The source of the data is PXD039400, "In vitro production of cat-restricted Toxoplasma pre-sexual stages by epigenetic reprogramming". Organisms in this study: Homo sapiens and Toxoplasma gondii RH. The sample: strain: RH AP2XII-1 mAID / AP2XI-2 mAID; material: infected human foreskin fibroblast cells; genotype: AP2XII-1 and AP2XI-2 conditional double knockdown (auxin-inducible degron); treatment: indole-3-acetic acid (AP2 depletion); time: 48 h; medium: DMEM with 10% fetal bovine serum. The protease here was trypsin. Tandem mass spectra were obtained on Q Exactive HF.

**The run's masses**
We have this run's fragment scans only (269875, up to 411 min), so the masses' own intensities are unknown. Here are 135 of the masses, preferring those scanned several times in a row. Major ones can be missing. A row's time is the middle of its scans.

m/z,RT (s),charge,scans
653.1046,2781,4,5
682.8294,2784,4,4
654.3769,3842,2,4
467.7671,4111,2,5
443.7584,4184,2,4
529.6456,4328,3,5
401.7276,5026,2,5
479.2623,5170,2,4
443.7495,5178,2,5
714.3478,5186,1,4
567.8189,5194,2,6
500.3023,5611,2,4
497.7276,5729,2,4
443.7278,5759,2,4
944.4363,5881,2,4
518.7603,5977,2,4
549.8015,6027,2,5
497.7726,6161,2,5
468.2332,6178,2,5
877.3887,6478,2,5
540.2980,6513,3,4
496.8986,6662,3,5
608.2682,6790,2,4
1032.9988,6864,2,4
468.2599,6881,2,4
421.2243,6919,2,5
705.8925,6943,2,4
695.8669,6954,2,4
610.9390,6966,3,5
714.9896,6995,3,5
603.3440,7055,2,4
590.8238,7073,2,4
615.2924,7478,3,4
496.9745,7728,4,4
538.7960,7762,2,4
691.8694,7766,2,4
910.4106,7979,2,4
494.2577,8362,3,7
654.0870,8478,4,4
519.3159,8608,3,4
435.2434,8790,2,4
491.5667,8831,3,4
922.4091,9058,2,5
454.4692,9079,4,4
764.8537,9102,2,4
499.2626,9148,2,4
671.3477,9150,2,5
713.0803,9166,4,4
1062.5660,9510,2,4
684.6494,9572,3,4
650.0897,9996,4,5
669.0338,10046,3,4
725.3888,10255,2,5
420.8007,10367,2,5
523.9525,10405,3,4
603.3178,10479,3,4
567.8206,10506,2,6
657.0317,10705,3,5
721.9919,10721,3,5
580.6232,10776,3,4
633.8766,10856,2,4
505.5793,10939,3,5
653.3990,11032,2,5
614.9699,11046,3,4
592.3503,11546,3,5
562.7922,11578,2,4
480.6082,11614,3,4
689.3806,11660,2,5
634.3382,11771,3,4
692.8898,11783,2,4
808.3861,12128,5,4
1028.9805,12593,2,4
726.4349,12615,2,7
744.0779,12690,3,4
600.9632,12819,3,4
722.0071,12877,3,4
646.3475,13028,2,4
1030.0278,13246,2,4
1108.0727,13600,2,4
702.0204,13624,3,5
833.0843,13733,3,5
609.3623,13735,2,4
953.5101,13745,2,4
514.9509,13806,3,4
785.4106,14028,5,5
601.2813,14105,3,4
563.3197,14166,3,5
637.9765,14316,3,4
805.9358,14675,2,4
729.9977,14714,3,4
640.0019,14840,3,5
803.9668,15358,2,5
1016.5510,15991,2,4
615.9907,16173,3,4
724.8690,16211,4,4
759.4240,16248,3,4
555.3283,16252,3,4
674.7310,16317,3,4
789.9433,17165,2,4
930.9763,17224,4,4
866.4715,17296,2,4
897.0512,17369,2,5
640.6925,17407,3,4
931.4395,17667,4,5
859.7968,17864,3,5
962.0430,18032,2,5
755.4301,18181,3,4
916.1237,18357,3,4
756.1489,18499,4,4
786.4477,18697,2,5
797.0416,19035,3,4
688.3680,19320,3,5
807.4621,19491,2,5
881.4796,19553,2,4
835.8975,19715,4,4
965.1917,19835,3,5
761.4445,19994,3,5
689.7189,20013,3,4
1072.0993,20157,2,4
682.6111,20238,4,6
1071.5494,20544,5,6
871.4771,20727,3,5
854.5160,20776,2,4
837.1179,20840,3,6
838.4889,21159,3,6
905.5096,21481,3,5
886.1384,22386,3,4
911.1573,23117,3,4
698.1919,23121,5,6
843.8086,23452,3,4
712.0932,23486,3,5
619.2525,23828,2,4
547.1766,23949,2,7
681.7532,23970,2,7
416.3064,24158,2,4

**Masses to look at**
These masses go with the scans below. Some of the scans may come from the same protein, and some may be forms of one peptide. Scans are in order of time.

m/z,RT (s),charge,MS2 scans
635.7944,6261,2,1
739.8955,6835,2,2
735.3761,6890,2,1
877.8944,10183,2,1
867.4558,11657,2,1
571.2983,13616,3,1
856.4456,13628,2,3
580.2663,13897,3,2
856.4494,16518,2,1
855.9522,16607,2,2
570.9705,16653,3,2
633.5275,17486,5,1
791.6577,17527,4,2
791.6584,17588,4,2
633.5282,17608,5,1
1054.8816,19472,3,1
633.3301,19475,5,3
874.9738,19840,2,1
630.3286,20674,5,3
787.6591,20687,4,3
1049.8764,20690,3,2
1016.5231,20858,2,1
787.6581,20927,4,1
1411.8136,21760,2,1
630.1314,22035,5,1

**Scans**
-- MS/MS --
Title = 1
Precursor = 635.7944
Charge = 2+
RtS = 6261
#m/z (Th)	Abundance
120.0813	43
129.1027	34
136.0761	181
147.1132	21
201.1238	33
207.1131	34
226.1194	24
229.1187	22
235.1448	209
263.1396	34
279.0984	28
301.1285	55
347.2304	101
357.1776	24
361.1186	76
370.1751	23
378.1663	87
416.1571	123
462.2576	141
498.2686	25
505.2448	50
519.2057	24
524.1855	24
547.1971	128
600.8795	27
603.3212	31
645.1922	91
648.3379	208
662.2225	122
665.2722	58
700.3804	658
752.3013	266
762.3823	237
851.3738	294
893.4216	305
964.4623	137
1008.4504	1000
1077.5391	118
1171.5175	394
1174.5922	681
Top hit: VYDMNWDISK
Probability: 99%
Also possible: none
From: Membrane protein (BN1205_102930, B9PPA5, Toxoplasma gondii)
Peak annotations: 147.1132 (y1), 347.2304 (y3), 462.2576 (y4), 648.3379 (y5), 762.3823 (y6), 893.4216 (y7), 1008.4504 (y8), 1171.5175 (y9), 263.1396 (b2), 378.1663 (b3), 129.1027 (y1-H2O), 235.1448 (a2), 201.1238 (internal IS), 229.1187 (internal DI), 279.0984 (internal YD), 301.1285 (internal NW), 361.1186 (internal DMN), 416.1571 (internal NWD), 524.1855 (internal YDMN), 547.1971 (internal DMNW), 136.0761 (imm Y)
Another precursor seems to contribute: FSPSANKPLIVSC(cam)GWDK, charge 3, m/z 635.99; its peaks: 505.2448 (y4), 665.2722 (y5), 752.3013 (y6), 851.3738 (y7), 964.4623 (y8), 1077.5391 (y9), 1174.5922 (y10)

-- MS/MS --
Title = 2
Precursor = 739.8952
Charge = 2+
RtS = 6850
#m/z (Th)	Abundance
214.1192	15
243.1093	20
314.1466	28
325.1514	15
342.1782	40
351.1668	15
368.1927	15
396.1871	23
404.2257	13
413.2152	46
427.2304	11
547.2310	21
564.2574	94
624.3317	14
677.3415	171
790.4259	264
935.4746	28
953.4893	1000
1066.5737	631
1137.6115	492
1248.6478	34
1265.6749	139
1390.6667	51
Top hit: VNQAIYLIC(cam)TGAR
Probability: 99%
Also possible: none
From: 40S ribosomal protein S5, putative (BN1205_102420, B9PPE8, Toxoplasma gondii)
Peak annotations: 404.2257 (y4), 564.2574 (y5), 677.3415 (y6), 790.4259 (y7), 953.4893 (y8), 1066.5737 (y9), 1137.6115 (y10), 1265.6749 (y11), 214.1192 (b2), 342.1782 (b3), 413.2152 (b4), 547.2310 (y5-NH3), 935.4746 (y8-H2O), 1248.6478 (y11-NH3), 624.3317 (y11-H2O 2+), 325.1514 (b3-NH3), 396.1871 (b4-NH3), 243.1093 (internal NQ), 314.1466 (internal NQA), 427.2304 (internal NQAI)

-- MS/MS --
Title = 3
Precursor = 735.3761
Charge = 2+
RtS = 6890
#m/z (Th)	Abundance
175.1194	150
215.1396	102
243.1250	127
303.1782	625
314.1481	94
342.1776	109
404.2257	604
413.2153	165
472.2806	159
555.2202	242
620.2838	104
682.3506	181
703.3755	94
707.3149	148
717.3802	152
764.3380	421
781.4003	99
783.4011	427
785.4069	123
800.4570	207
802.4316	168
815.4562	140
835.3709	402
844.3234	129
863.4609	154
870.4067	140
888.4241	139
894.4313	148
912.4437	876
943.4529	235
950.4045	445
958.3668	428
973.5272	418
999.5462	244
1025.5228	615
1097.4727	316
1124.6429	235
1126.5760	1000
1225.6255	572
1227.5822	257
Compared with scan 2, this peptide measures about 9.04 Da lighter. Recurring here: scan 2's b3, b4 and y4. Moved by the same mass: that scan's y5 to 555.2202.
Top hit: VNQAIYLIC(triox)TGAR
Probability: 90%
Also possible: none
From: 40S ribosomal protein S5, putative (BN1205_102420, B9PPE8, Toxoplasma gondii)
Peak annotations: 175.1194 (y1), 303.1782 (y3), 404.2257 (y4), 555.2202 (y5), 342.1776 (b3), 413.2153 (b4), 314.1481 (internal NQA)

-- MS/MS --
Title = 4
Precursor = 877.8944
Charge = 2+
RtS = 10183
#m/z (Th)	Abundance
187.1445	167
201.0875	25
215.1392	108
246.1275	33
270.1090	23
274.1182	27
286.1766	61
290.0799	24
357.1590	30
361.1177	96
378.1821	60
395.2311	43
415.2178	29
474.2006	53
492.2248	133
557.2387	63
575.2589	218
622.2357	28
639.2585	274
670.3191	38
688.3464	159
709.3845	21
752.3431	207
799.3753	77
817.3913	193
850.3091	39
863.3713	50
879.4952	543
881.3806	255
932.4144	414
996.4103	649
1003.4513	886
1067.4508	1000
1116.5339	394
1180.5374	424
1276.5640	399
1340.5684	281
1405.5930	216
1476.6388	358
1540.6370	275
Top hit: TIAEC(cam)LADEIM(ox)NC(cam)AK
Probability: 99%
Also possible: none
From: 40S ribosomal protein S5, putative (BN1205_102420, B9PPE8, Toxoplasma gondii)
Peak annotations: 378.1821 (y3), 492.2248 (y4), 639.2585 (y5), 752.3431 (y6), 881.3806 (y7), 996.4103 (y8), 1067.4508 (y9), 1180.5374 (y10), 1340.5684 (y11), 1540.6370 (y13), 215.1392 (b2), 286.1766 (b3), 415.2178 (b4), 575.2589 (b5), 1003.4513 (b9), 1116.5339 (b10), 622.2357 (y5-NH3), 688.3464 (y6-CH4SO), 817.3913 (y7-CH4SO), 863.3713 (y7-H2O), 932.4144 (y8-CH4SO), 1276.5640 (y11-CH4SO), 1476.6388 (y13-CH4SO), 557.2387 (b5-H2O), 670.3191 (b6-H2O), 187.1445 (a2), 201.0875 (internal AE), 290.0799 (internal EC(cam)), 361.1177 (internal AEC(cam)), 474.2006 (internal IAEC(cam))

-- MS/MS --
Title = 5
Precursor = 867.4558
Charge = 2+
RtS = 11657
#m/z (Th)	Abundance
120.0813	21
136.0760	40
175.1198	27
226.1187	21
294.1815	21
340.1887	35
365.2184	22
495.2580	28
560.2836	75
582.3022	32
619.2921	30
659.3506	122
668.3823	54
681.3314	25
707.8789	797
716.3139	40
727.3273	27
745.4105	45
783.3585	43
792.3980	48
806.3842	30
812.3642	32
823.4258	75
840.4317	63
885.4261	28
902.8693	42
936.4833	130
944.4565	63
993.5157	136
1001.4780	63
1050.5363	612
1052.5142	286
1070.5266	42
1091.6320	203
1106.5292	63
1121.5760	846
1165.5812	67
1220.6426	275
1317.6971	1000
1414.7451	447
Top hit: GVYPPVAGGPVYW(diox)ALR
Probability: 85%
Also possible: none
From: Membrane protein (BN1205_102930, B9PPA5, Toxoplasma gondii)
Peak annotations: 175.1198 (y1), 993.5157 (y8), 1050.5363 (y9), 1121.5760 (y10), 1220.6426 (y11), 1317.6971 (y12), 659.3506 (y12 2+), 1414.7451 (y13), 707.8789 (y13 2+), 560.2836 (y4-NH3), 294.1815 (internal PPV), 365.2184 (internal PPVA), 136.0760 (imm Y)

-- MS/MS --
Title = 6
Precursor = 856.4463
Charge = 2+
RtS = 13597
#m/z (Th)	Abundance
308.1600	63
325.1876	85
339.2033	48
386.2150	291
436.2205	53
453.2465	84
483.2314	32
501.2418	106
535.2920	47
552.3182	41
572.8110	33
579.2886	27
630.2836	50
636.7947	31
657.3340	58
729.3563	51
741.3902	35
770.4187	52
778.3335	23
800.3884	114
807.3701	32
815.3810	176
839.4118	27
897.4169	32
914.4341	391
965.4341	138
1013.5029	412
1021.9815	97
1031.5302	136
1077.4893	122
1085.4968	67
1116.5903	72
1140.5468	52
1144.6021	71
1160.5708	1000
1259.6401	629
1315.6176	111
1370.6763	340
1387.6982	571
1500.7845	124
Top hit: NPIQVFVNAVEN(deam)GGPR
Probability: 99%
Also possible: none
From: 40S ribosomal protein S5, putative (BN1205_102420, B9PPE8, Toxoplasma gondii)
Peak annotations: 386.2150 (y4), 501.2418 (y5), 630.2836 (y6), 729.3563 (y7), 800.3884 (y8), 914.4341 (y9), 1013.5029 (y10), 1160.5708 (y11), 1259.6401 (y12), 1387.6982 (y13), 1500.7845 (y14), 325.1876 (b3), 453.2465 (b4), 552.3182 (b5), 1370.6763 (y13-NH3), 308.1600 (b3-NH3), 436.2205 (b4-NH3), 535.2920 (b5-NH3), 339.2033 (internal PIQ)

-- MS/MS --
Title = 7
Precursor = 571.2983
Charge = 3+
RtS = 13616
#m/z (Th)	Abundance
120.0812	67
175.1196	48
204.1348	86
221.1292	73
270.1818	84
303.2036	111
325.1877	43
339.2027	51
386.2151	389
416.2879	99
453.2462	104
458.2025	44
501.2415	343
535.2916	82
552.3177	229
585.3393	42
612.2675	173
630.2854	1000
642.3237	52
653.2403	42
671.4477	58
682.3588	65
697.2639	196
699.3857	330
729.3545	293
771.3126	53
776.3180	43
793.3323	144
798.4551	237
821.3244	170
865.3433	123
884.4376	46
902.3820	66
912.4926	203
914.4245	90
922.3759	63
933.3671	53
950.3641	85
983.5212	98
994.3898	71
Same neutral mass as scan 6, in a different charge state and at about the same time. Recurring here: that scan's b3, b4, b5, y4, y5, y6, y7 and y9.
Top hit: NPIQVFVNAVEN(deam)GGPR
Probability: 99%
Also possible: none
From: 40S ribosomal protein S5, putative (BN1205_102420, B9PPE8, Toxoplasma gondii)
Peak annotations: 175.1196 (y1), 386.2151 (y4), 501.2415 (y5), 630.2854 (y6), 729.3545 (y7), 914.4245 (y9), 325.1877 (b3), 453.2462 (b4), 552.3177 (b5), 699.3857 (b6), 798.4551 (b7), 912.4926 (b8), 983.5212 (b9), 612.2675 (y6-H2O), 535.2916 (b5-NH3), 682.3588 (b6-NH3), 339.2027 (internal PIQ), 585.3393 (internal PIQVF), 120.0812 (imm F)

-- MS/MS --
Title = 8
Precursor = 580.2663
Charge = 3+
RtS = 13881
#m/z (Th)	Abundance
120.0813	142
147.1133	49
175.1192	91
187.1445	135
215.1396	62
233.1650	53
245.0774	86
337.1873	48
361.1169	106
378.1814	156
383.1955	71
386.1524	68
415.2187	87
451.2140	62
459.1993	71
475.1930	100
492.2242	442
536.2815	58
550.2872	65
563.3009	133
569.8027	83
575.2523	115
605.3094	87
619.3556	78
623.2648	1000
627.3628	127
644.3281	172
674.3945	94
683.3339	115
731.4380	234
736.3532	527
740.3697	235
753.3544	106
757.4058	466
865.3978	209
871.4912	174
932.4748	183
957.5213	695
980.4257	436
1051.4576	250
Relative to scan 4, the neutral mass is about 16.00 Da lighter. The peaks in common include scan 4's b2, b4, b5, y3 and y4. Moved by the same mass: that scan's y5 to 623.2648, y6 to 736.3532, y7 to 865.3978, y8 to 980.4257, y9 to 1051.4576.
Top hit: TIAEC(cam)LADEIMNC(cam)AK
Probability: 99%
Also possible: none
From: 40S ribosomal protein S5, putative (BN1205_102420, B9PPE8, Toxoplasma gondii)
Peak annotations: 147.1133 (y1), 378.1814 (y3), 492.2242 (y4), 623.2648 (y5), 736.3532 (y6), 865.3978 (y7), 980.4257 (y8), 1051.4576 (y9), 215.1396 (b2), 415.2187 (b4), 575.2523 (b5), 475.1930 (y4-NH3), 187.1445 (a2), 245.0774 (internal DE), 361.1169 (internal AEC(cam))

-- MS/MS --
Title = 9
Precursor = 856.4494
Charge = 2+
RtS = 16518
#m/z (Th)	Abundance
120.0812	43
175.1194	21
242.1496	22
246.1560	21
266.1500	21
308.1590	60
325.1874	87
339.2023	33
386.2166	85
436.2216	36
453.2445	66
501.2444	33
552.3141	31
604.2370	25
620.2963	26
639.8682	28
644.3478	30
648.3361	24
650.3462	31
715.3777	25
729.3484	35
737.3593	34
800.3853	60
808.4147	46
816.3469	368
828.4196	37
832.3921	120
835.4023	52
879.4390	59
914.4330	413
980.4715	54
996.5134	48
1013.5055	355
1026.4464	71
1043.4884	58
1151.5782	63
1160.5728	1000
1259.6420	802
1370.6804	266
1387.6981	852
Same precursor as scan 6, but 49 min later. The peaks in common include that scan's y5, y7, y8, y9, y10, y11, y12 and y13.
Top hit: NPIQVFVNAVEN(deam)GGPR
Probability: 98%
Also possible: none
From: 40S ribosomal protein S5, putative (BN1205_102420, B9PPE8, Toxoplasma gondii)
Peak annotations: 175.1194 (y1), 386.2166 (y4), 501.2444 (y5), 729.3484 (y7), 800.3853 (y8), 914.4330 (y9), 1013.5055 (y10), 1160.5728 (y11), 1259.6420 (y12), 1387.6981 (y13), 325.1874 (b3), 453.2445 (b4), 552.3141 (b5), 1370.6804 (y13-NH3), 308.1590 (b3-NH3), 436.2216 (b4-NH3), 242.1496 (internal IQ), 339.2023 (internal PIQ), 120.0812 (imm F)

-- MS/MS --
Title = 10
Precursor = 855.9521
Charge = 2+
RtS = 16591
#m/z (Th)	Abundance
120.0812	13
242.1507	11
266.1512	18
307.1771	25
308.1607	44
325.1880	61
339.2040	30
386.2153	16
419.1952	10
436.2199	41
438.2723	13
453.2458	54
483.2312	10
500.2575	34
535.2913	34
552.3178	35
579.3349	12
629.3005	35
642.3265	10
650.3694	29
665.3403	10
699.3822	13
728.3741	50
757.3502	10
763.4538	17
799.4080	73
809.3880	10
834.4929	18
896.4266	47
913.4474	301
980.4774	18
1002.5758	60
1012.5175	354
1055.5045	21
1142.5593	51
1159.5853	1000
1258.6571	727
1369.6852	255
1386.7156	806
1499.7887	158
Relative to scan 7, the neutral mass is about 0.98 Da lighter. The peaks in common include that scan's b3, b4, b5, b6 and y4. Shifted by that mass: that scan's y5 to 500.2575, y6 to 629.3005, y7 to 728.3741, y9 to 913.4474.
Top hit: NPIQVFVNAVENGGPR
Probability: 99%
Also possible: none
From: 40S ribosomal protein S5, putative (BN1205_102420, B9PPE8, Toxoplasma gondii)
Peak annotations: 386.2153 (y4), 500.2575 (y5), 629.3005 (y6), 728.3741 (y7), 799.4080 (y8), 913.4474 (y9), 1012.5175 (y10), 1159.5853 (y11), 1258.6571 (y12), 1386.7156 (y13), 1499.7887 (y14), 325.1880 (b3), 453.2458 (b4), 552.3178 (b5), 699.3822 (b6), 483.2312 (y5-NH3), 896.4266 (y9-NH3), 1142.5593 (y11-NH3), 1369.6852 (y13-NH3), 307.1771 (b3-H2O), 308.1607 (b3-NH3), 436.2199 (b4-NH3), 535.2913 (b5-NH3), 242.1507 (internal IQ), 339.2040 (internal PIQ), 438.2723 (internal PIQV), 120.0812 (imm F)

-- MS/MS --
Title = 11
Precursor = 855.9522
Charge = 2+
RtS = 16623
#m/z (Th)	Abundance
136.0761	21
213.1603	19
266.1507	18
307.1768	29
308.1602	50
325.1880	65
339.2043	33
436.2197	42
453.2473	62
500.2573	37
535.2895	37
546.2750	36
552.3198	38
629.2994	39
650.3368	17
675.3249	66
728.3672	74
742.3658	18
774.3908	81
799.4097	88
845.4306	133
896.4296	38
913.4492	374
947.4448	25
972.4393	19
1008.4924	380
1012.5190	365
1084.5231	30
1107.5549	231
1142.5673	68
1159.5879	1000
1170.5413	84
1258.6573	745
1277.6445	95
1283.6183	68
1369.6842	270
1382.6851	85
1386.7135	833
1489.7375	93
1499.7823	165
The same precursor as scan 10. Recurring here: that scan's y7, y8, y9, y10, y11, y12, y13 and y14.
Top hit: NPIQVFVNAVENGGPR
Probability: 99%
Also possible: none
From: 40S ribosomal protein S5, putative (BN1205_102420, B9PPE8, Toxoplasma gondii)
Peak annotations: 500.2573 (y5), 629.2994 (y6), 728.3672 (y7), 799.4097 (y8), 913.4492 (y9), 1012.5190 (y10), 1159.5879 (y11), 1258.6573 (y12), 1386.7135 (y13), 1499.7823 (y14), 325.1880 (b3), 453.2473 (b4), 552.3198 (b5), 896.4296 (y9-NH3), 1142.5673 (y11-NH3), 1369.6842 (y13-NH3), 307.1768 (b3-H2O), 308.1602 (b3-NH3), 436.2197 (b4-NH3), 535.2895 (b5-NH3), 339.2043 (internal PIQ)

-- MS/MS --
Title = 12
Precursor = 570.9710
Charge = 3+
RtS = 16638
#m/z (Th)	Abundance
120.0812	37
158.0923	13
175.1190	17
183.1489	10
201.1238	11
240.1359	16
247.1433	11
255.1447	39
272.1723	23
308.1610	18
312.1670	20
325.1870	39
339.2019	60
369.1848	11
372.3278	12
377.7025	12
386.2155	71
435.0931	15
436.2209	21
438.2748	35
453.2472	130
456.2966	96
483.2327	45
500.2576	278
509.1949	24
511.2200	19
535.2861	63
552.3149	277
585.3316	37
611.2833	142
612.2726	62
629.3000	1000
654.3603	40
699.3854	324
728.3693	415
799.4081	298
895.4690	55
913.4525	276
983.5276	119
Same neutral mass as scan 11, at another charge and at about the same time. Shared peaks include that scan's b3, b4, b5, y5, y6, y7, y8 and y9.
Top hit: NPIQVFVNAVENGGPR
Probability: 99%
Also possible: none
From: 40S ribosomal protein S5, putative (BN1205_102420, B9PPE8, Toxoplasma gondii)
Peak annotations: 175.1190 (y1), 272.1723 (y2), 386.2155 (y4), 500.2576 (y5), 629.3000 (y6), 728.3693 (y7), 799.4081 (y8), 913.4525 (y9), 325.1870 (b3), 453.2472 (b4), 552.3149 (b5), 699.3854 (b6), 983.5276 (b9), 158.0923 (y1-NH3), 255.1447 (y2-NH3), 312.1670 (y3-NH3), 369.1848 (y4-NH3), 483.2327 (y5-NH3), 611.2833 (y6-H2O), 612.2726 (y6-NH3), 308.1610 (b3-NH3), 436.2209 (b4-NH3), 535.2861 (b5-NH3), 895.4690 (b8-NH3), 247.1433 (internal VF), 339.2019 (internal PIQ), 438.2748 (internal PIQV), 120.0812 (imm F)

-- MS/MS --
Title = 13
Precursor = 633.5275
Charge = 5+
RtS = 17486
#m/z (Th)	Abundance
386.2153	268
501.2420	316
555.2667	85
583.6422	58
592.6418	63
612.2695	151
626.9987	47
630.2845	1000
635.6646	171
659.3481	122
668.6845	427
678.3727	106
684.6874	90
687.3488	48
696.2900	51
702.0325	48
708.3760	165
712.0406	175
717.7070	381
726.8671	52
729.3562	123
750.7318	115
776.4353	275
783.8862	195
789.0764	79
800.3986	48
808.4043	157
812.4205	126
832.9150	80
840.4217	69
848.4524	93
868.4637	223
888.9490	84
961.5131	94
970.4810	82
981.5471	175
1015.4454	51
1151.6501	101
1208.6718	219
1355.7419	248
Relative to scan 9, the neutral mass is about 1451.72 Da heavier. The peaks in common include that scan's y4, y5, y7 and y8.
Top hit: HAFEIIHLM(ox)TDKNPIQVFVNAVEN(deam)GGPR
Probability: 98%
Also possible: none
From: 40S ribosomal protein S5, putative (BN1205_102420, B9PPE8, Toxoplasma gondii)
Peak annotations: 386.2153 (y4), 501.2420 (y5), 630.2845 (y6), 729.3562 (y7), 800.3986 (y8), 848.4524 (b7), 961.5131 (b8), 726.8671 (b12 2+), 783.8862 (b13 2+), 888.9490 (b15 2+), 635.6646 (b16 3+), 668.6845 (b17 3+), 717.7070 (b18 3+), 750.7318 (b19 3+), 812.4205 (b21 3+), 612.2695 (y6-H2O)

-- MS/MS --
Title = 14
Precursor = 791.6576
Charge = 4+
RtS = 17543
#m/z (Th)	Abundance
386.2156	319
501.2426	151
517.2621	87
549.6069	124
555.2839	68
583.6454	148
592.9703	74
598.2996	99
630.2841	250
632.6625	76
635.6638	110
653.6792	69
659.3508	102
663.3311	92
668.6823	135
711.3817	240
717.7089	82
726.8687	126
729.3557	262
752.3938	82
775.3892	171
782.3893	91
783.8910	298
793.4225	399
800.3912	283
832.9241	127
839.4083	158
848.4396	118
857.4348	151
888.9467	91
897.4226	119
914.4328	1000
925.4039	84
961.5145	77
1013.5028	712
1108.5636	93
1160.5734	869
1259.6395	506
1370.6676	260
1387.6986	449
Same neutral mass as scan 13, at another charge. Recurring here: scan 13's b16 3+, b17 3+, b18 3+, y4, y5, y6, y7 and y8.
Top hit: HAFEIIHLM(ox)TDKNPIQVFVNAVEN(deam)GGPR
Probability: 98%
Also possible: none
From: 40S ribosomal protein S5, putative (BN1205_102420, B9PPE8, Toxoplasma gondii)
Peak annotations: 386.2156 (y4), 501.2426 (y5), 630.2841 (y6), 729.3557 (y7), 800.3912 (y8), 914.4328 (y9), 1013.5028 (y10), 1160.5734 (y11), 1259.6395 (y12), 1387.6986 (y13), 598.2996 (b5), 711.3817 (b6), 848.4396 (b7), 1108.5636 (b9), 726.8687 (b12 2+), 783.8910 (b13 2+), 555.2839 (b14 3+), 592.9703 (b15 3+), 635.6638 (b16 3+), 668.6823 (b17 3+), 717.7089 (b18 3+), 782.3893 (y8-H2O), 1370.6676 (y13-NH3)

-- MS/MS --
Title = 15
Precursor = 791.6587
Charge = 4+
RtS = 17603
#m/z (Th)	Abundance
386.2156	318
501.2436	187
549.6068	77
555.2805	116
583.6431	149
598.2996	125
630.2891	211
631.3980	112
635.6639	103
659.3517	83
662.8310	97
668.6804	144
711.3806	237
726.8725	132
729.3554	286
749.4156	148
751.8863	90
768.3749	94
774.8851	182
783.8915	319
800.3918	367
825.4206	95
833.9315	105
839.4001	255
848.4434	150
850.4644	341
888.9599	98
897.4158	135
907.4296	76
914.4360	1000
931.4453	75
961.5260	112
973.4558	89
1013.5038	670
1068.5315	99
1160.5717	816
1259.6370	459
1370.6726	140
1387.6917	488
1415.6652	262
The same precursor as scan 14. Recurring here: that scan's y6, y7, y8, y9, y10, y11, y12 and y13.
Top hit: HAFEIIHLM(ox)TDKNPIQVFVNAVEN(deam)GGPR
Probability: 99%
Also possible: none
From: 40S ribosomal protein S5, putative (BN1205_102420, B9PPE8, Toxoplasma gondii)
Peak annotations: 386.2156 (y4), 501.2436 (y5), 630.2891 (y6), 729.3554 (y7), 800.3918 (y8), 914.4360 (y9), 1013.5038 (y10), 1160.5717 (y11), 1259.6370 (y12), 1387.6917 (y13), 598.2996 (b5), 711.3806 (b6), 848.4434 (b7), 961.5260 (b8), 662.8310 (b11 2+), 726.8725 (b12 2+), 783.8915 (b13 2+), 555.2805 (b14 3+), 888.9599 (b15 2+), 635.6639 (b16 3+), 668.6804 (b17 3+), 897.4158 (y9-NH3), 1370.6726 (y13-NH3), 774.8851 (b13-H2O 2+)

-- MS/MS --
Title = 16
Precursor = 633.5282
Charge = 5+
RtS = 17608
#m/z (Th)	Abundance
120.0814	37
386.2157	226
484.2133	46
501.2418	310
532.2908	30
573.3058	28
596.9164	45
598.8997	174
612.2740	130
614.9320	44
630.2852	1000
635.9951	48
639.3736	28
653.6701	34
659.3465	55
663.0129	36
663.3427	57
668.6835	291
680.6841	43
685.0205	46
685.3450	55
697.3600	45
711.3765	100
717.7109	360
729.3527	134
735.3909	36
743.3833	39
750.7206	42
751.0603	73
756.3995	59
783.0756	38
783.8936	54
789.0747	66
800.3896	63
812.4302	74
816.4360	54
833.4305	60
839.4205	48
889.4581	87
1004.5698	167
Same neutral mass as scan 15, at another charge and at about the same time. Recurring here: scan 15's b6, b13 2+, b17 3+, y4, y5, y6, y7 and y8.
Top hit: HAFEIIHLM(ox)TDKNPIQVFVNAVEN(deam)GGPR
Probability: 90%
Also possible: none
From: 40S ribosomal protein S5, putative (BN1205_102420, B9PPE8, Toxoplasma gondii)
Peak annotations: 386.2157 (y4), 501.2418 (y5), 630.2852 (y6), 729.3527 (y7), 800.3896 (y8), 711.3765 (b6), 783.8936 (b13 2+), 668.6835 (b17 3+), 717.7109 (b18 3+), 750.7206 (b19 3+), 812.4302 (b21 3+), 484.2133 (y5-NH3), 612.2740 (y6-H2O), 685.3450 (y13-H2O 2+), 120.0814 (imm F), 751.0603 (b19 3+ M+1)

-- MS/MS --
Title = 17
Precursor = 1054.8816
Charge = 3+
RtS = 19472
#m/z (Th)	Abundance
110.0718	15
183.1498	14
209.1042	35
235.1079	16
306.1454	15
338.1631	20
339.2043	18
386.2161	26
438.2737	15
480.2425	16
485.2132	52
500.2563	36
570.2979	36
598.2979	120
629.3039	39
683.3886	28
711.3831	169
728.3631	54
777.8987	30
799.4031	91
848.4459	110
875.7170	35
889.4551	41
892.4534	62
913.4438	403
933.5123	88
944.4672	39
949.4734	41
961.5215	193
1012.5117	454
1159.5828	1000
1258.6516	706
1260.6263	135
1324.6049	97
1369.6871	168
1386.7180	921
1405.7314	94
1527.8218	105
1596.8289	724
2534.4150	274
Compared with scan 13, the neutral mass is about 0.98 Da lighter. Recurring here: scan 13's b7, b8 and y4. Moved by the same mass: that scan's y5 to 500.2563, y6 to 629.3039, y7 to 728.3631, y8 to 799.4031.
Top hit: HAFEIIHLM(ox)TDKNPIQVFVNAVENGGPR
Probability: 99%
Also possible: none
From: 40S ribosomal protein S5, putative (BN1205_102420, B9PPE8, Toxoplasma gondii)
Peak annotations: 386.2161 (y4), 500.2563 (y5), 629.3039 (y6), 728.3631 (y7), 799.4031 (y8), 913.4438 (y9), 1012.5117 (y10), 1159.5828 (y11), 1258.6516 (y12), 1386.7180 (y13), 1596.8289 (y15), 209.1042 (b2), 485.2132 (b4), 598.2979 (b5), 711.3831 (b6), 848.4459 (b7), 961.5215 (b8), 306.1454 (y6-H2O 2+), 1369.6871 (y13-NH3), 338.1631 (b3-H2O), 1260.6263 (b11-CH4SO), 944.4672 (b16-NH3 2+), 570.2979 (a5), 683.3886 (a6), 339.2043 (internal PIQ), 438.2737 (internal PIQV), 110.0718 (imm H)

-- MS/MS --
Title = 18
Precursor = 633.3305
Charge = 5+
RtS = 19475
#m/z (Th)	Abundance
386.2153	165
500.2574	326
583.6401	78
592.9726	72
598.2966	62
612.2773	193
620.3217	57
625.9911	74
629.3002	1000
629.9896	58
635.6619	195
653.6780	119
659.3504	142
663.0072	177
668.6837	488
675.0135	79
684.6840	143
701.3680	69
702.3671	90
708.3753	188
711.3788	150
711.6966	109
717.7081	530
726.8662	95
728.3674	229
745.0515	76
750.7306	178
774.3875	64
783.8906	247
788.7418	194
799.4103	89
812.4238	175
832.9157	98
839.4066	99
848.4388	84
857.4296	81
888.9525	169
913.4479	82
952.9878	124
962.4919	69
Same neutral mass as scan 17, in a different charge state and at about the same time. Shared peaks include scan 17's b6, b7, y4, y5, y6, y7, y8 and y9.
Top hit: HAFEIIHLM(ox)TDKNPIQVFVNAVENGGPR
Probability: 99%
Also possible: none
From: 40S ribosomal protein S5, putative (BN1205_102420, B9PPE8, Toxoplasma gondii)
Peak annotations: 386.2153 (y4), 500.2574 (y5), 629.3002 (y6), 728.3674 (y7), 799.4103 (y8), 913.4479 (y9), 598.2966 (b5), 711.3788 (b6), 848.4388 (b7), 726.8662 (b12 2+), 783.8906 (b13 2+), 888.9525 (b15 2+), 592.9726 (b15 3+), 952.9878 (b16 2+), 635.6619 (b16 3+), 668.6837 (b17 3+), 717.7081 (b18 3+), 750.7306 (b19 3+), 788.7418 (b20 3+), 812.4238 (b21 3+), 612.2773 (y6-NH3)

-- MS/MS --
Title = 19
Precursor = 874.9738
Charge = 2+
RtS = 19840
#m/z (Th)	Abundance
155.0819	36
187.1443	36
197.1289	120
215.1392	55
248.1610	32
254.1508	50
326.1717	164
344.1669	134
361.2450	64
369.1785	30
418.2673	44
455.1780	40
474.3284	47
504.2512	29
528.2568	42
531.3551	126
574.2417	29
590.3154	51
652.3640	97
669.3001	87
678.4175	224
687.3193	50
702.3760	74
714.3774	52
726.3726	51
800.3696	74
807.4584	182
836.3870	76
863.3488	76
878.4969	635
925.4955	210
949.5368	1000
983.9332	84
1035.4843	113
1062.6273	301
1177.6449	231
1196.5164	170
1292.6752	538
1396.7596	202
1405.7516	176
Top hit: LTELDDLAAEFGLLTK
Probability: 99%
Also possible: none
From: DDRGK domain protein (BN1205_001690, A0A125YYG0, Toxoplasma gondii)
Peak annotations: 248.1610 (y2), 361.2450 (y3), 474.3284 (y4), 531.3551 (y5), 678.4175 (y6), 807.4584 (y7), 878.4969 (y8), 949.5368 (y9), 1062.6273 (y10), 1177.6449 (y11), 1292.6752 (y12), 1405.7516 (y13), 215.1392 (b2), 687.3193 (b6), 197.1289 (b2-H2O), 326.1717 (b3-H2O), 187.1443 (a2)
Another precursor seems to contribute: GPVVDELISSVSFLASK, charge 2, m/z 874.48; its peaks: 155.0819 (b2), 254.1508 (b3), 418.2673 (y4), 652.3640 (y6), 925.4955 (y9)

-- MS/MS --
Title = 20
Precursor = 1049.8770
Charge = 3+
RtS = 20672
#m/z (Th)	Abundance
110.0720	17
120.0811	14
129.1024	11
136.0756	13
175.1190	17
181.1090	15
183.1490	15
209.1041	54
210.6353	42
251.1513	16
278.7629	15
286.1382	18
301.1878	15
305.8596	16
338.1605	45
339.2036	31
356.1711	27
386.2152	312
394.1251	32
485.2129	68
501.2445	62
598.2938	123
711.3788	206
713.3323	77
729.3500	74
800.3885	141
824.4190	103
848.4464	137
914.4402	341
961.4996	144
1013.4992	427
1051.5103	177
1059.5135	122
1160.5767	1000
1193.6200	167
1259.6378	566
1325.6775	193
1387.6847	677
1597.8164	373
Against scan 13, this peptide measures about 15.99 Da lighter. Recurring here: scan 13's b7, y4, y5, y7 and y8.
Top hit: HAFEIIHLMTDKNPIQVFVNAVEN(deam)GGPR
Probability: 99%
Also possible: none
From: 40S ribosomal protein S5, putative (BN1205_102420, B9PPE8, Toxoplasma gondii)
Peak annotations: 175.1190 (y1), 386.2152 (y4), 501.2445 (y5), 729.3500 (y7), 800.3885 (y8), 914.4402 (y9), 1013.4992 (y10), 1160.5767 (y11), 1259.6378 (y12), 1387.6847 (y13), 1597.8164 (y15), 209.1041 (b2), 356.1711 (b3), 485.2129 (b4), 598.2938 (b5), 711.3788 (b6), 848.4464 (b7), 1193.6200 (b10), 824.4190 (b14 2+), 338.1605 (b3-H2O), 181.1090 (a2), 251.1513 (internal IH), 339.2036 (internal PIQ), 110.0720 (imm H), 120.0811 (imm F)

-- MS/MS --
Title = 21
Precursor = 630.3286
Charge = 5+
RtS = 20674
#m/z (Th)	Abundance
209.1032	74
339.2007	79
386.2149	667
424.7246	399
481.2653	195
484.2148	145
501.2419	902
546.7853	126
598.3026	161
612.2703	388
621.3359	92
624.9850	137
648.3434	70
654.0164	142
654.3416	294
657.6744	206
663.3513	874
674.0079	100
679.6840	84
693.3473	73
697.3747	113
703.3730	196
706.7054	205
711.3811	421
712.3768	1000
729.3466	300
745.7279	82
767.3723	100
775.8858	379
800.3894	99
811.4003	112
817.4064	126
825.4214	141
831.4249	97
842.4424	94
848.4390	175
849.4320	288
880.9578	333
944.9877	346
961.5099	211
Same neutral mass as scan 20, at another charge and at about the same time. The peaks in common include that scan's b2, b5, b6, b7, y4, y5, y7 and y8.
Top hit: HAFEIIHLMTDKNPIQVFVNAVEN(deam)GGPR
Probability: 99%
Also possible: none
From: 40S ribosomal protein S5, putative (BN1205_102420, B9PPE8, Toxoplasma gondii)
Peak annotations: 386.2149 (y4), 501.2419 (y5), 729.3466 (y7), 800.3894 (y8), 209.1032 (b2), 598.3026 (b5), 711.3811 (b6), 848.4390 (b7), 424.7246 (b7 2+), 481.2653 (b8 2+), 546.7853 (b9 2+), 775.8858 (b13 2+), 880.9578 (b15 2+), 944.9877 (b16 2+), 663.3513 (b17 3+), 712.3768 (b18 3+), 484.2148 (y5-NH3), 612.2703 (y6-H2O), 767.3723 (b13-NH3 2+), 339.2007 (internal PIQ)

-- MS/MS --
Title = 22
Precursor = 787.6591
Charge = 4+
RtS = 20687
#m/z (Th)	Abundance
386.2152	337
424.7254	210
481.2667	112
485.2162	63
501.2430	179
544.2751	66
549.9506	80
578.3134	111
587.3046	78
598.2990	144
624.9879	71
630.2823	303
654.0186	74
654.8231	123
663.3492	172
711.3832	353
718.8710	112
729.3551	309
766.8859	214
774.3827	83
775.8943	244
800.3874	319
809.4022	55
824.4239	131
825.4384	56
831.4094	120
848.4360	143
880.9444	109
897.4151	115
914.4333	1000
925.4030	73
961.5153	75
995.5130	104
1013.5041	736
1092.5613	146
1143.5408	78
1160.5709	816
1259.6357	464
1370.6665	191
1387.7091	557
The same neutral mass as scan 21, at another charge and at about the same time. The peaks in common include that scan's b7 2+, b8 2+, b13 2+, b17 3+, y4, y5, y7 and y8.
Top hit: HAFEIIHLMTDKNPIQVFVNAVEN(deam)GGPR
Probability: 99%
Also possible: none
From: 40S ribosomal protein S5, putative (BN1205_102420, B9PPE8, Toxoplasma gondii)
Peak annotations: 386.2152 (y4), 501.2430 (y5), 630.2823 (y6), 729.3551 (y7), 800.3874 (y8), 914.4333 (y9), 1013.5041 (y10), 1160.5709 (y11), 1259.6357 (y12), 1387.7091 (y13), 485.2162 (b4), 598.2990 (b5), 711.3832 (b6), 848.4360 (b7), 424.7254 (b7 2+), 961.5153 (b8), 481.2667 (b8 2+), 1092.5613 (b9), 654.8231 (b11 2+), 718.8710 (b12 2+), 775.8943 (b13 2+), 824.4239 (b14 2+), 549.9506 (b14 3+), 663.3492 (b17 3+), 897.4151 (y9-NH3), 1143.5408 (y11-NH3), 1370.6665 (y13-NH3), 766.8859 (b13-H2O 2+)

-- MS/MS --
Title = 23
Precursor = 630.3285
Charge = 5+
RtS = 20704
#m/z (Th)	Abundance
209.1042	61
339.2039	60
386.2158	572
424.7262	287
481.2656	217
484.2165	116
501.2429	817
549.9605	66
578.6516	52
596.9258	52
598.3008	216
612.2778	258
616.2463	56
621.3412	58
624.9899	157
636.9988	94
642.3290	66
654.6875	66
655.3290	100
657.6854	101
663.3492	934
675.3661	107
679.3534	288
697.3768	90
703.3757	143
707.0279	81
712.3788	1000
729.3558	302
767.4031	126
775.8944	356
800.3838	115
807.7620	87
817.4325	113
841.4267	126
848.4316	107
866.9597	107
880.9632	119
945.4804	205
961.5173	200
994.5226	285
The same precursor as scan 21. The peaks in common include that scan's b13 2+, b15 2+, b17 3+, b18 3+, y4, y5, y7 and y8.
Top hit: HAFEIIHLMTDKNPIQVFVNAVEN(deam)GGPR
Probability: 90%
Also possible: none
From: 40S ribosomal protein S5, putative (BN1205_102420, B9PPE8, Toxoplasma gondii)
Peak annotations: 386.2158 (y4), 501.2429 (y5), 729.3558 (y7), 800.3838 (y8), 767.4031 (y21 3+), 209.1042 (b2), 598.3008 (b5), 848.4316 (b7), 424.7262 (b7 2+), 961.5173 (b8), 481.2656 (b8 2+), 775.8944 (b13 2+), 880.9632 (b15 2+), 994.5226 (b17 2+), 663.3492 (b17 3+), 712.3788 (b18 3+), 484.2165 (y5-NH3), 612.2778 (y6-H2O), 339.2039 (internal PIQ)

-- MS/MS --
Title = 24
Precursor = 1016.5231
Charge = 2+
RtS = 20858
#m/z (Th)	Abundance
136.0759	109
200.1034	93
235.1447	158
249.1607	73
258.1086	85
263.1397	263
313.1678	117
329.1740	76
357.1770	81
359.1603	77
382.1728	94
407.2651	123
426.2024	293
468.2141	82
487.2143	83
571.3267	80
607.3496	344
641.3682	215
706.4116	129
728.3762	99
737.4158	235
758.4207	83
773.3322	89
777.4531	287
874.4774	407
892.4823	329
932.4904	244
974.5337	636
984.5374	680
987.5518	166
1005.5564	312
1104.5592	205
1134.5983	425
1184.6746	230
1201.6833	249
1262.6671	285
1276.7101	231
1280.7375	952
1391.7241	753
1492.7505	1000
Top hit: YVYITEQELDAVAEFLK via the M+1 peak
Probability: 99%
Also possible: none
From: DDRGK domain protein (BN1205_001690, A0A125YYG0, Toxoplasma gondii)
Peak annotations: 407.2651 (y3), 607.3496 (y5), 706.4116 (y6), 777.4531 (y7), 892.4823 (y8), 1005.5564 (y9), 1134.5983 (y10), 1262.6671 (y11), 1391.7241 (y12), 1492.7505 (y13), 263.1397 (b2), 426.2024 (b3), 874.4774 (y8-H2O), 987.5518 (y9-H2O), 235.1447 (a2), 258.1086 (internal EQ), 357.1770 (internal DAVA), 136.0759 (imm Y)

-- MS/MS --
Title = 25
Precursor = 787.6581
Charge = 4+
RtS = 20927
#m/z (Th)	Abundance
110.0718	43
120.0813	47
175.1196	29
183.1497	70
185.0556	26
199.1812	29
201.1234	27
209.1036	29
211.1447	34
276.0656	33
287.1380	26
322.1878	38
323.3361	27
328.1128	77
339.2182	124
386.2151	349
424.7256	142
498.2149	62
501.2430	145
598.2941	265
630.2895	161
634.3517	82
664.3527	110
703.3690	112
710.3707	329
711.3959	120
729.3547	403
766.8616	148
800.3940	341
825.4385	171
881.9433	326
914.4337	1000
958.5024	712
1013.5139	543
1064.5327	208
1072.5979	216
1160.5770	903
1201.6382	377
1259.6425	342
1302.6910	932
The same neutral mass as scan 23, in a different charge state, but 4 min later. Recurring here: that scan's b2, b5, b7 2+, y4, y5, y7 and y8.
Top hit: HAFEIIHLMTDKNPIQVFVNAVEN(deam)GGPR
Probability: 98%
Also possible: none
From: 40S ribosomal protein S5, putative (BN1205_102420, B9PPE8, Toxoplasma gondii)
Peak annotations: 175.1196 (y1), 386.2151 (y4), 501.2430 (y5), 630.2895 (y6), 729.3547 (y7), 800.3940 (y8), 914.4337 (y9), 1013.5139 (y10), 1160.5770 (y11), 1259.6425 (y12), 209.1036 (b2), 598.2941 (b5), 424.7256 (b7 2+), 1201.6382 (b21-NH3 2+), 183.1497 (internal PI-CO), 211.1447 (internal PI), 110.0718 (imm H), 120.0813 (imm F)

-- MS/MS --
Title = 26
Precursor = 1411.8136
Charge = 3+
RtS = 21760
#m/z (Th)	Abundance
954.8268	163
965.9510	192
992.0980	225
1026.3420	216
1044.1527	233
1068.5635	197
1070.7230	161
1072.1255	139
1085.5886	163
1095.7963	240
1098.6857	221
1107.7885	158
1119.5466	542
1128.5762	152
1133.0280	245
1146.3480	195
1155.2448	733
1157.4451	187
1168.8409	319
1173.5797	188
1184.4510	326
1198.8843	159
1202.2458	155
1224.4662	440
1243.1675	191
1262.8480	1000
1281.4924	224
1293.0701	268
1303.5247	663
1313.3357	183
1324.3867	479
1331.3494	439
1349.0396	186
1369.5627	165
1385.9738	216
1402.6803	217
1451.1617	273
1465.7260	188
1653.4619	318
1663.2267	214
Top hit: no confident match

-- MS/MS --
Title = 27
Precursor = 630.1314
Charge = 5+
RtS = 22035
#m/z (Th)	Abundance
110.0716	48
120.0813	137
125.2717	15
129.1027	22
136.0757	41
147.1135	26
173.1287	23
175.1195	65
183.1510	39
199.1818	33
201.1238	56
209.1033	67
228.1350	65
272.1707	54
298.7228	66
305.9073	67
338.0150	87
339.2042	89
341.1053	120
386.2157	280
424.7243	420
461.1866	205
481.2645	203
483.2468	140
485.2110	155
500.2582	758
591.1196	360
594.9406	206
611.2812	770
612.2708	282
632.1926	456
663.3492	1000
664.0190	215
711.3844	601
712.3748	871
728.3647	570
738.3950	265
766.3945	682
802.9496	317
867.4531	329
Compared with scan 25, this peptide measures about 0.98 Da lighter. Shared peaks include that scan's b2, b7 2+, y1 and y4. Shifted by that mass: that scan's y5 to 500.2582, y7 to 728.3647.
Top hit: HAFEIIHLMTDKNPIQVFVNAVENGGPR
Probability: 90%
Also possible: none
From: 40S ribosomal protein S5, putative (BN1205_102420, B9PPE8, Toxoplasma gondii)
Peak annotations: 175.1195 (y1), 272.1707 (y2), 386.2157 (y4), 500.2582 (y5), 728.3647 (y7), 209.1033 (b2), 485.2110 (b4), 711.3844 (b6), 424.7243 (b7 2+), 481.2645 (b8 2+), 663.3492 (b17 3+), 712.3748 (b18 3+), 611.2812 (y6-H2O), 612.2708 (y6-NH3), 228.1350 (internal QV), 339.2042 (internal PIQ), 110.0716 (imm H), 120.0813 (imm F)

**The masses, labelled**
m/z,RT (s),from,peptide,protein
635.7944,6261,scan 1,VYDMNWDISK,Membrane protein (B9PPA5)
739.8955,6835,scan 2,VNQAIYLIC(cam)TGAR,"40S ribosomal protein S5, putative (B9PPE8)"
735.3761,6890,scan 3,VNQAIYLIC(triox)TGAR,"40S ribosomal protein S5, putative (B9PPE8)"
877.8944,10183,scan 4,TIAEC(cam)LADEIM(ox)NC(cam)AK,"40S ribosomal protein S5, putative (B9PPE8)"
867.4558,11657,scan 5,GVYPPVAGGPVYW(diox)ALR,Membrane protein (B9PPA5)
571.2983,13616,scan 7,NPIQVFVNAVEN(deam)GGPR,"40S ribosomal protein S5, putative (B9PPE8)"
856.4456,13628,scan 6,NPIQVFVNAVEN(deam)GGPR,"40S ribosomal protein S5, putative (B9PPE8)"
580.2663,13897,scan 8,TIAEC(cam)LADEIMNC(cam)AK,"40S ribosomal protein S5, putative (B9PPE8)"
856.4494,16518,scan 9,NPIQVFVNAVEN(deam)GGPR,"40S ribosomal protein S5, putative (B9PPE8)"
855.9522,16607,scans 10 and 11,NPIQVFVNAVENGGPR,"40S ribosomal protein S5, putative (B9PPE8)"
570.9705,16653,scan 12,NPIQVFVNAVENGGPR,"40S ribosomal protein S5, putative (B9PPE8)"
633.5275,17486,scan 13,HAFEIIHLM(ox)TDKNPIQVFVNAVEN(deam)GGPR,"40S ribosomal protein S5, putative (B9PPE8)"
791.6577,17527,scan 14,HAFEIIHLM(ox)TDKNPIQVFVNAVEN(deam)GGPR,"40S ribosomal protein S5, putative (B9PPE8)"
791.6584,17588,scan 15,HAFEIIHLM(ox)TDKNPIQVFVNAVEN(deam)GGPR,"40S ribosomal protein S5, putative (B9PPE8)"
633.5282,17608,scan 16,HAFEIIHLM(ox)TDKNPIQVFVNAVEN(deam)GGPR,"40S ribosomal protein S5, putative (B9PPE8)"
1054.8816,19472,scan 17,HAFEIIHLM(ox)TDKNPIQVFVNAVENGGPR,"40S ribosomal protein S5, putative (B9PPE8)"
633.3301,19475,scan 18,HAFEIIHLM(ox)TDKNPIQVFVNAVENGGPR,"40S ribosomal protein S5, putative (B9PPE8)"
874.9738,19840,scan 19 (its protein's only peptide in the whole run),LTELDDLAAEFGLLTK,DDRGK domain protein (A0A125YYG0) (rests on one peptide)
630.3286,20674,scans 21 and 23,HAFEIIHLMTDKNPIQVFVNAVEN(deam)GGPR,"40S ribosomal protein S5, putative (B9PPE8)"
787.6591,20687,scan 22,HAFEIIHLMTDKNPIQVFVNAVEN(deam)GGPR,"40S ribosomal protein S5, putative (B9PPE8)"
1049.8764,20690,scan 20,HAFEIIHLMTDKNPIQVFVNAVEN(deam)GGPR,"40S ribosomal protein S5, putative (B9PPE8)"
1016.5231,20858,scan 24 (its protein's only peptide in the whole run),YVYITEQELDAVAEFLK via the M+1 peak,DDRGK domain protein (A0A125YYG0) (rests on one peptide)
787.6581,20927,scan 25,HAFEIIHLMTDKNPIQVFVNAVEN(deam)GGPR,"40S ribosomal protein S5, putative (B9PPE8)"
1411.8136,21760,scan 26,not assigned,-
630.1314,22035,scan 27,HAFEIIHLMTDKNPIQVFVNAVENGGPR,"40S ribosomal protein S5, putative (B9PPE8)"

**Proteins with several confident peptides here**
- Scans 1 and 5: 2 peptides of Membrane protein (BN1205_102930, B9PPA5, Toxoplasma gondii). These scans cover residues 2-17 and 33-42 of its 119 residues.
- Scans 2, 3, 4, 6, 7, 8, 9, 10, 11, 12, 13, 14, 15, 16, 17, 18, 20, 21, 22, 23, 25 and 27: 4 peptides of 40S ribosomal protein S5, putative (BN1205_102420, B9PPE8, Toxoplasma gondii). These scans cover residues 83-110, 135-147 and 156-170 of its 192 residues.
- Scans 19 and 24: 2 peptides of DDRGK domain protein (BN1205_001690, A0A125YYG0, Toxoplasma gondii). These scans cover residues 307-322 and 347-363 of its 413 residues.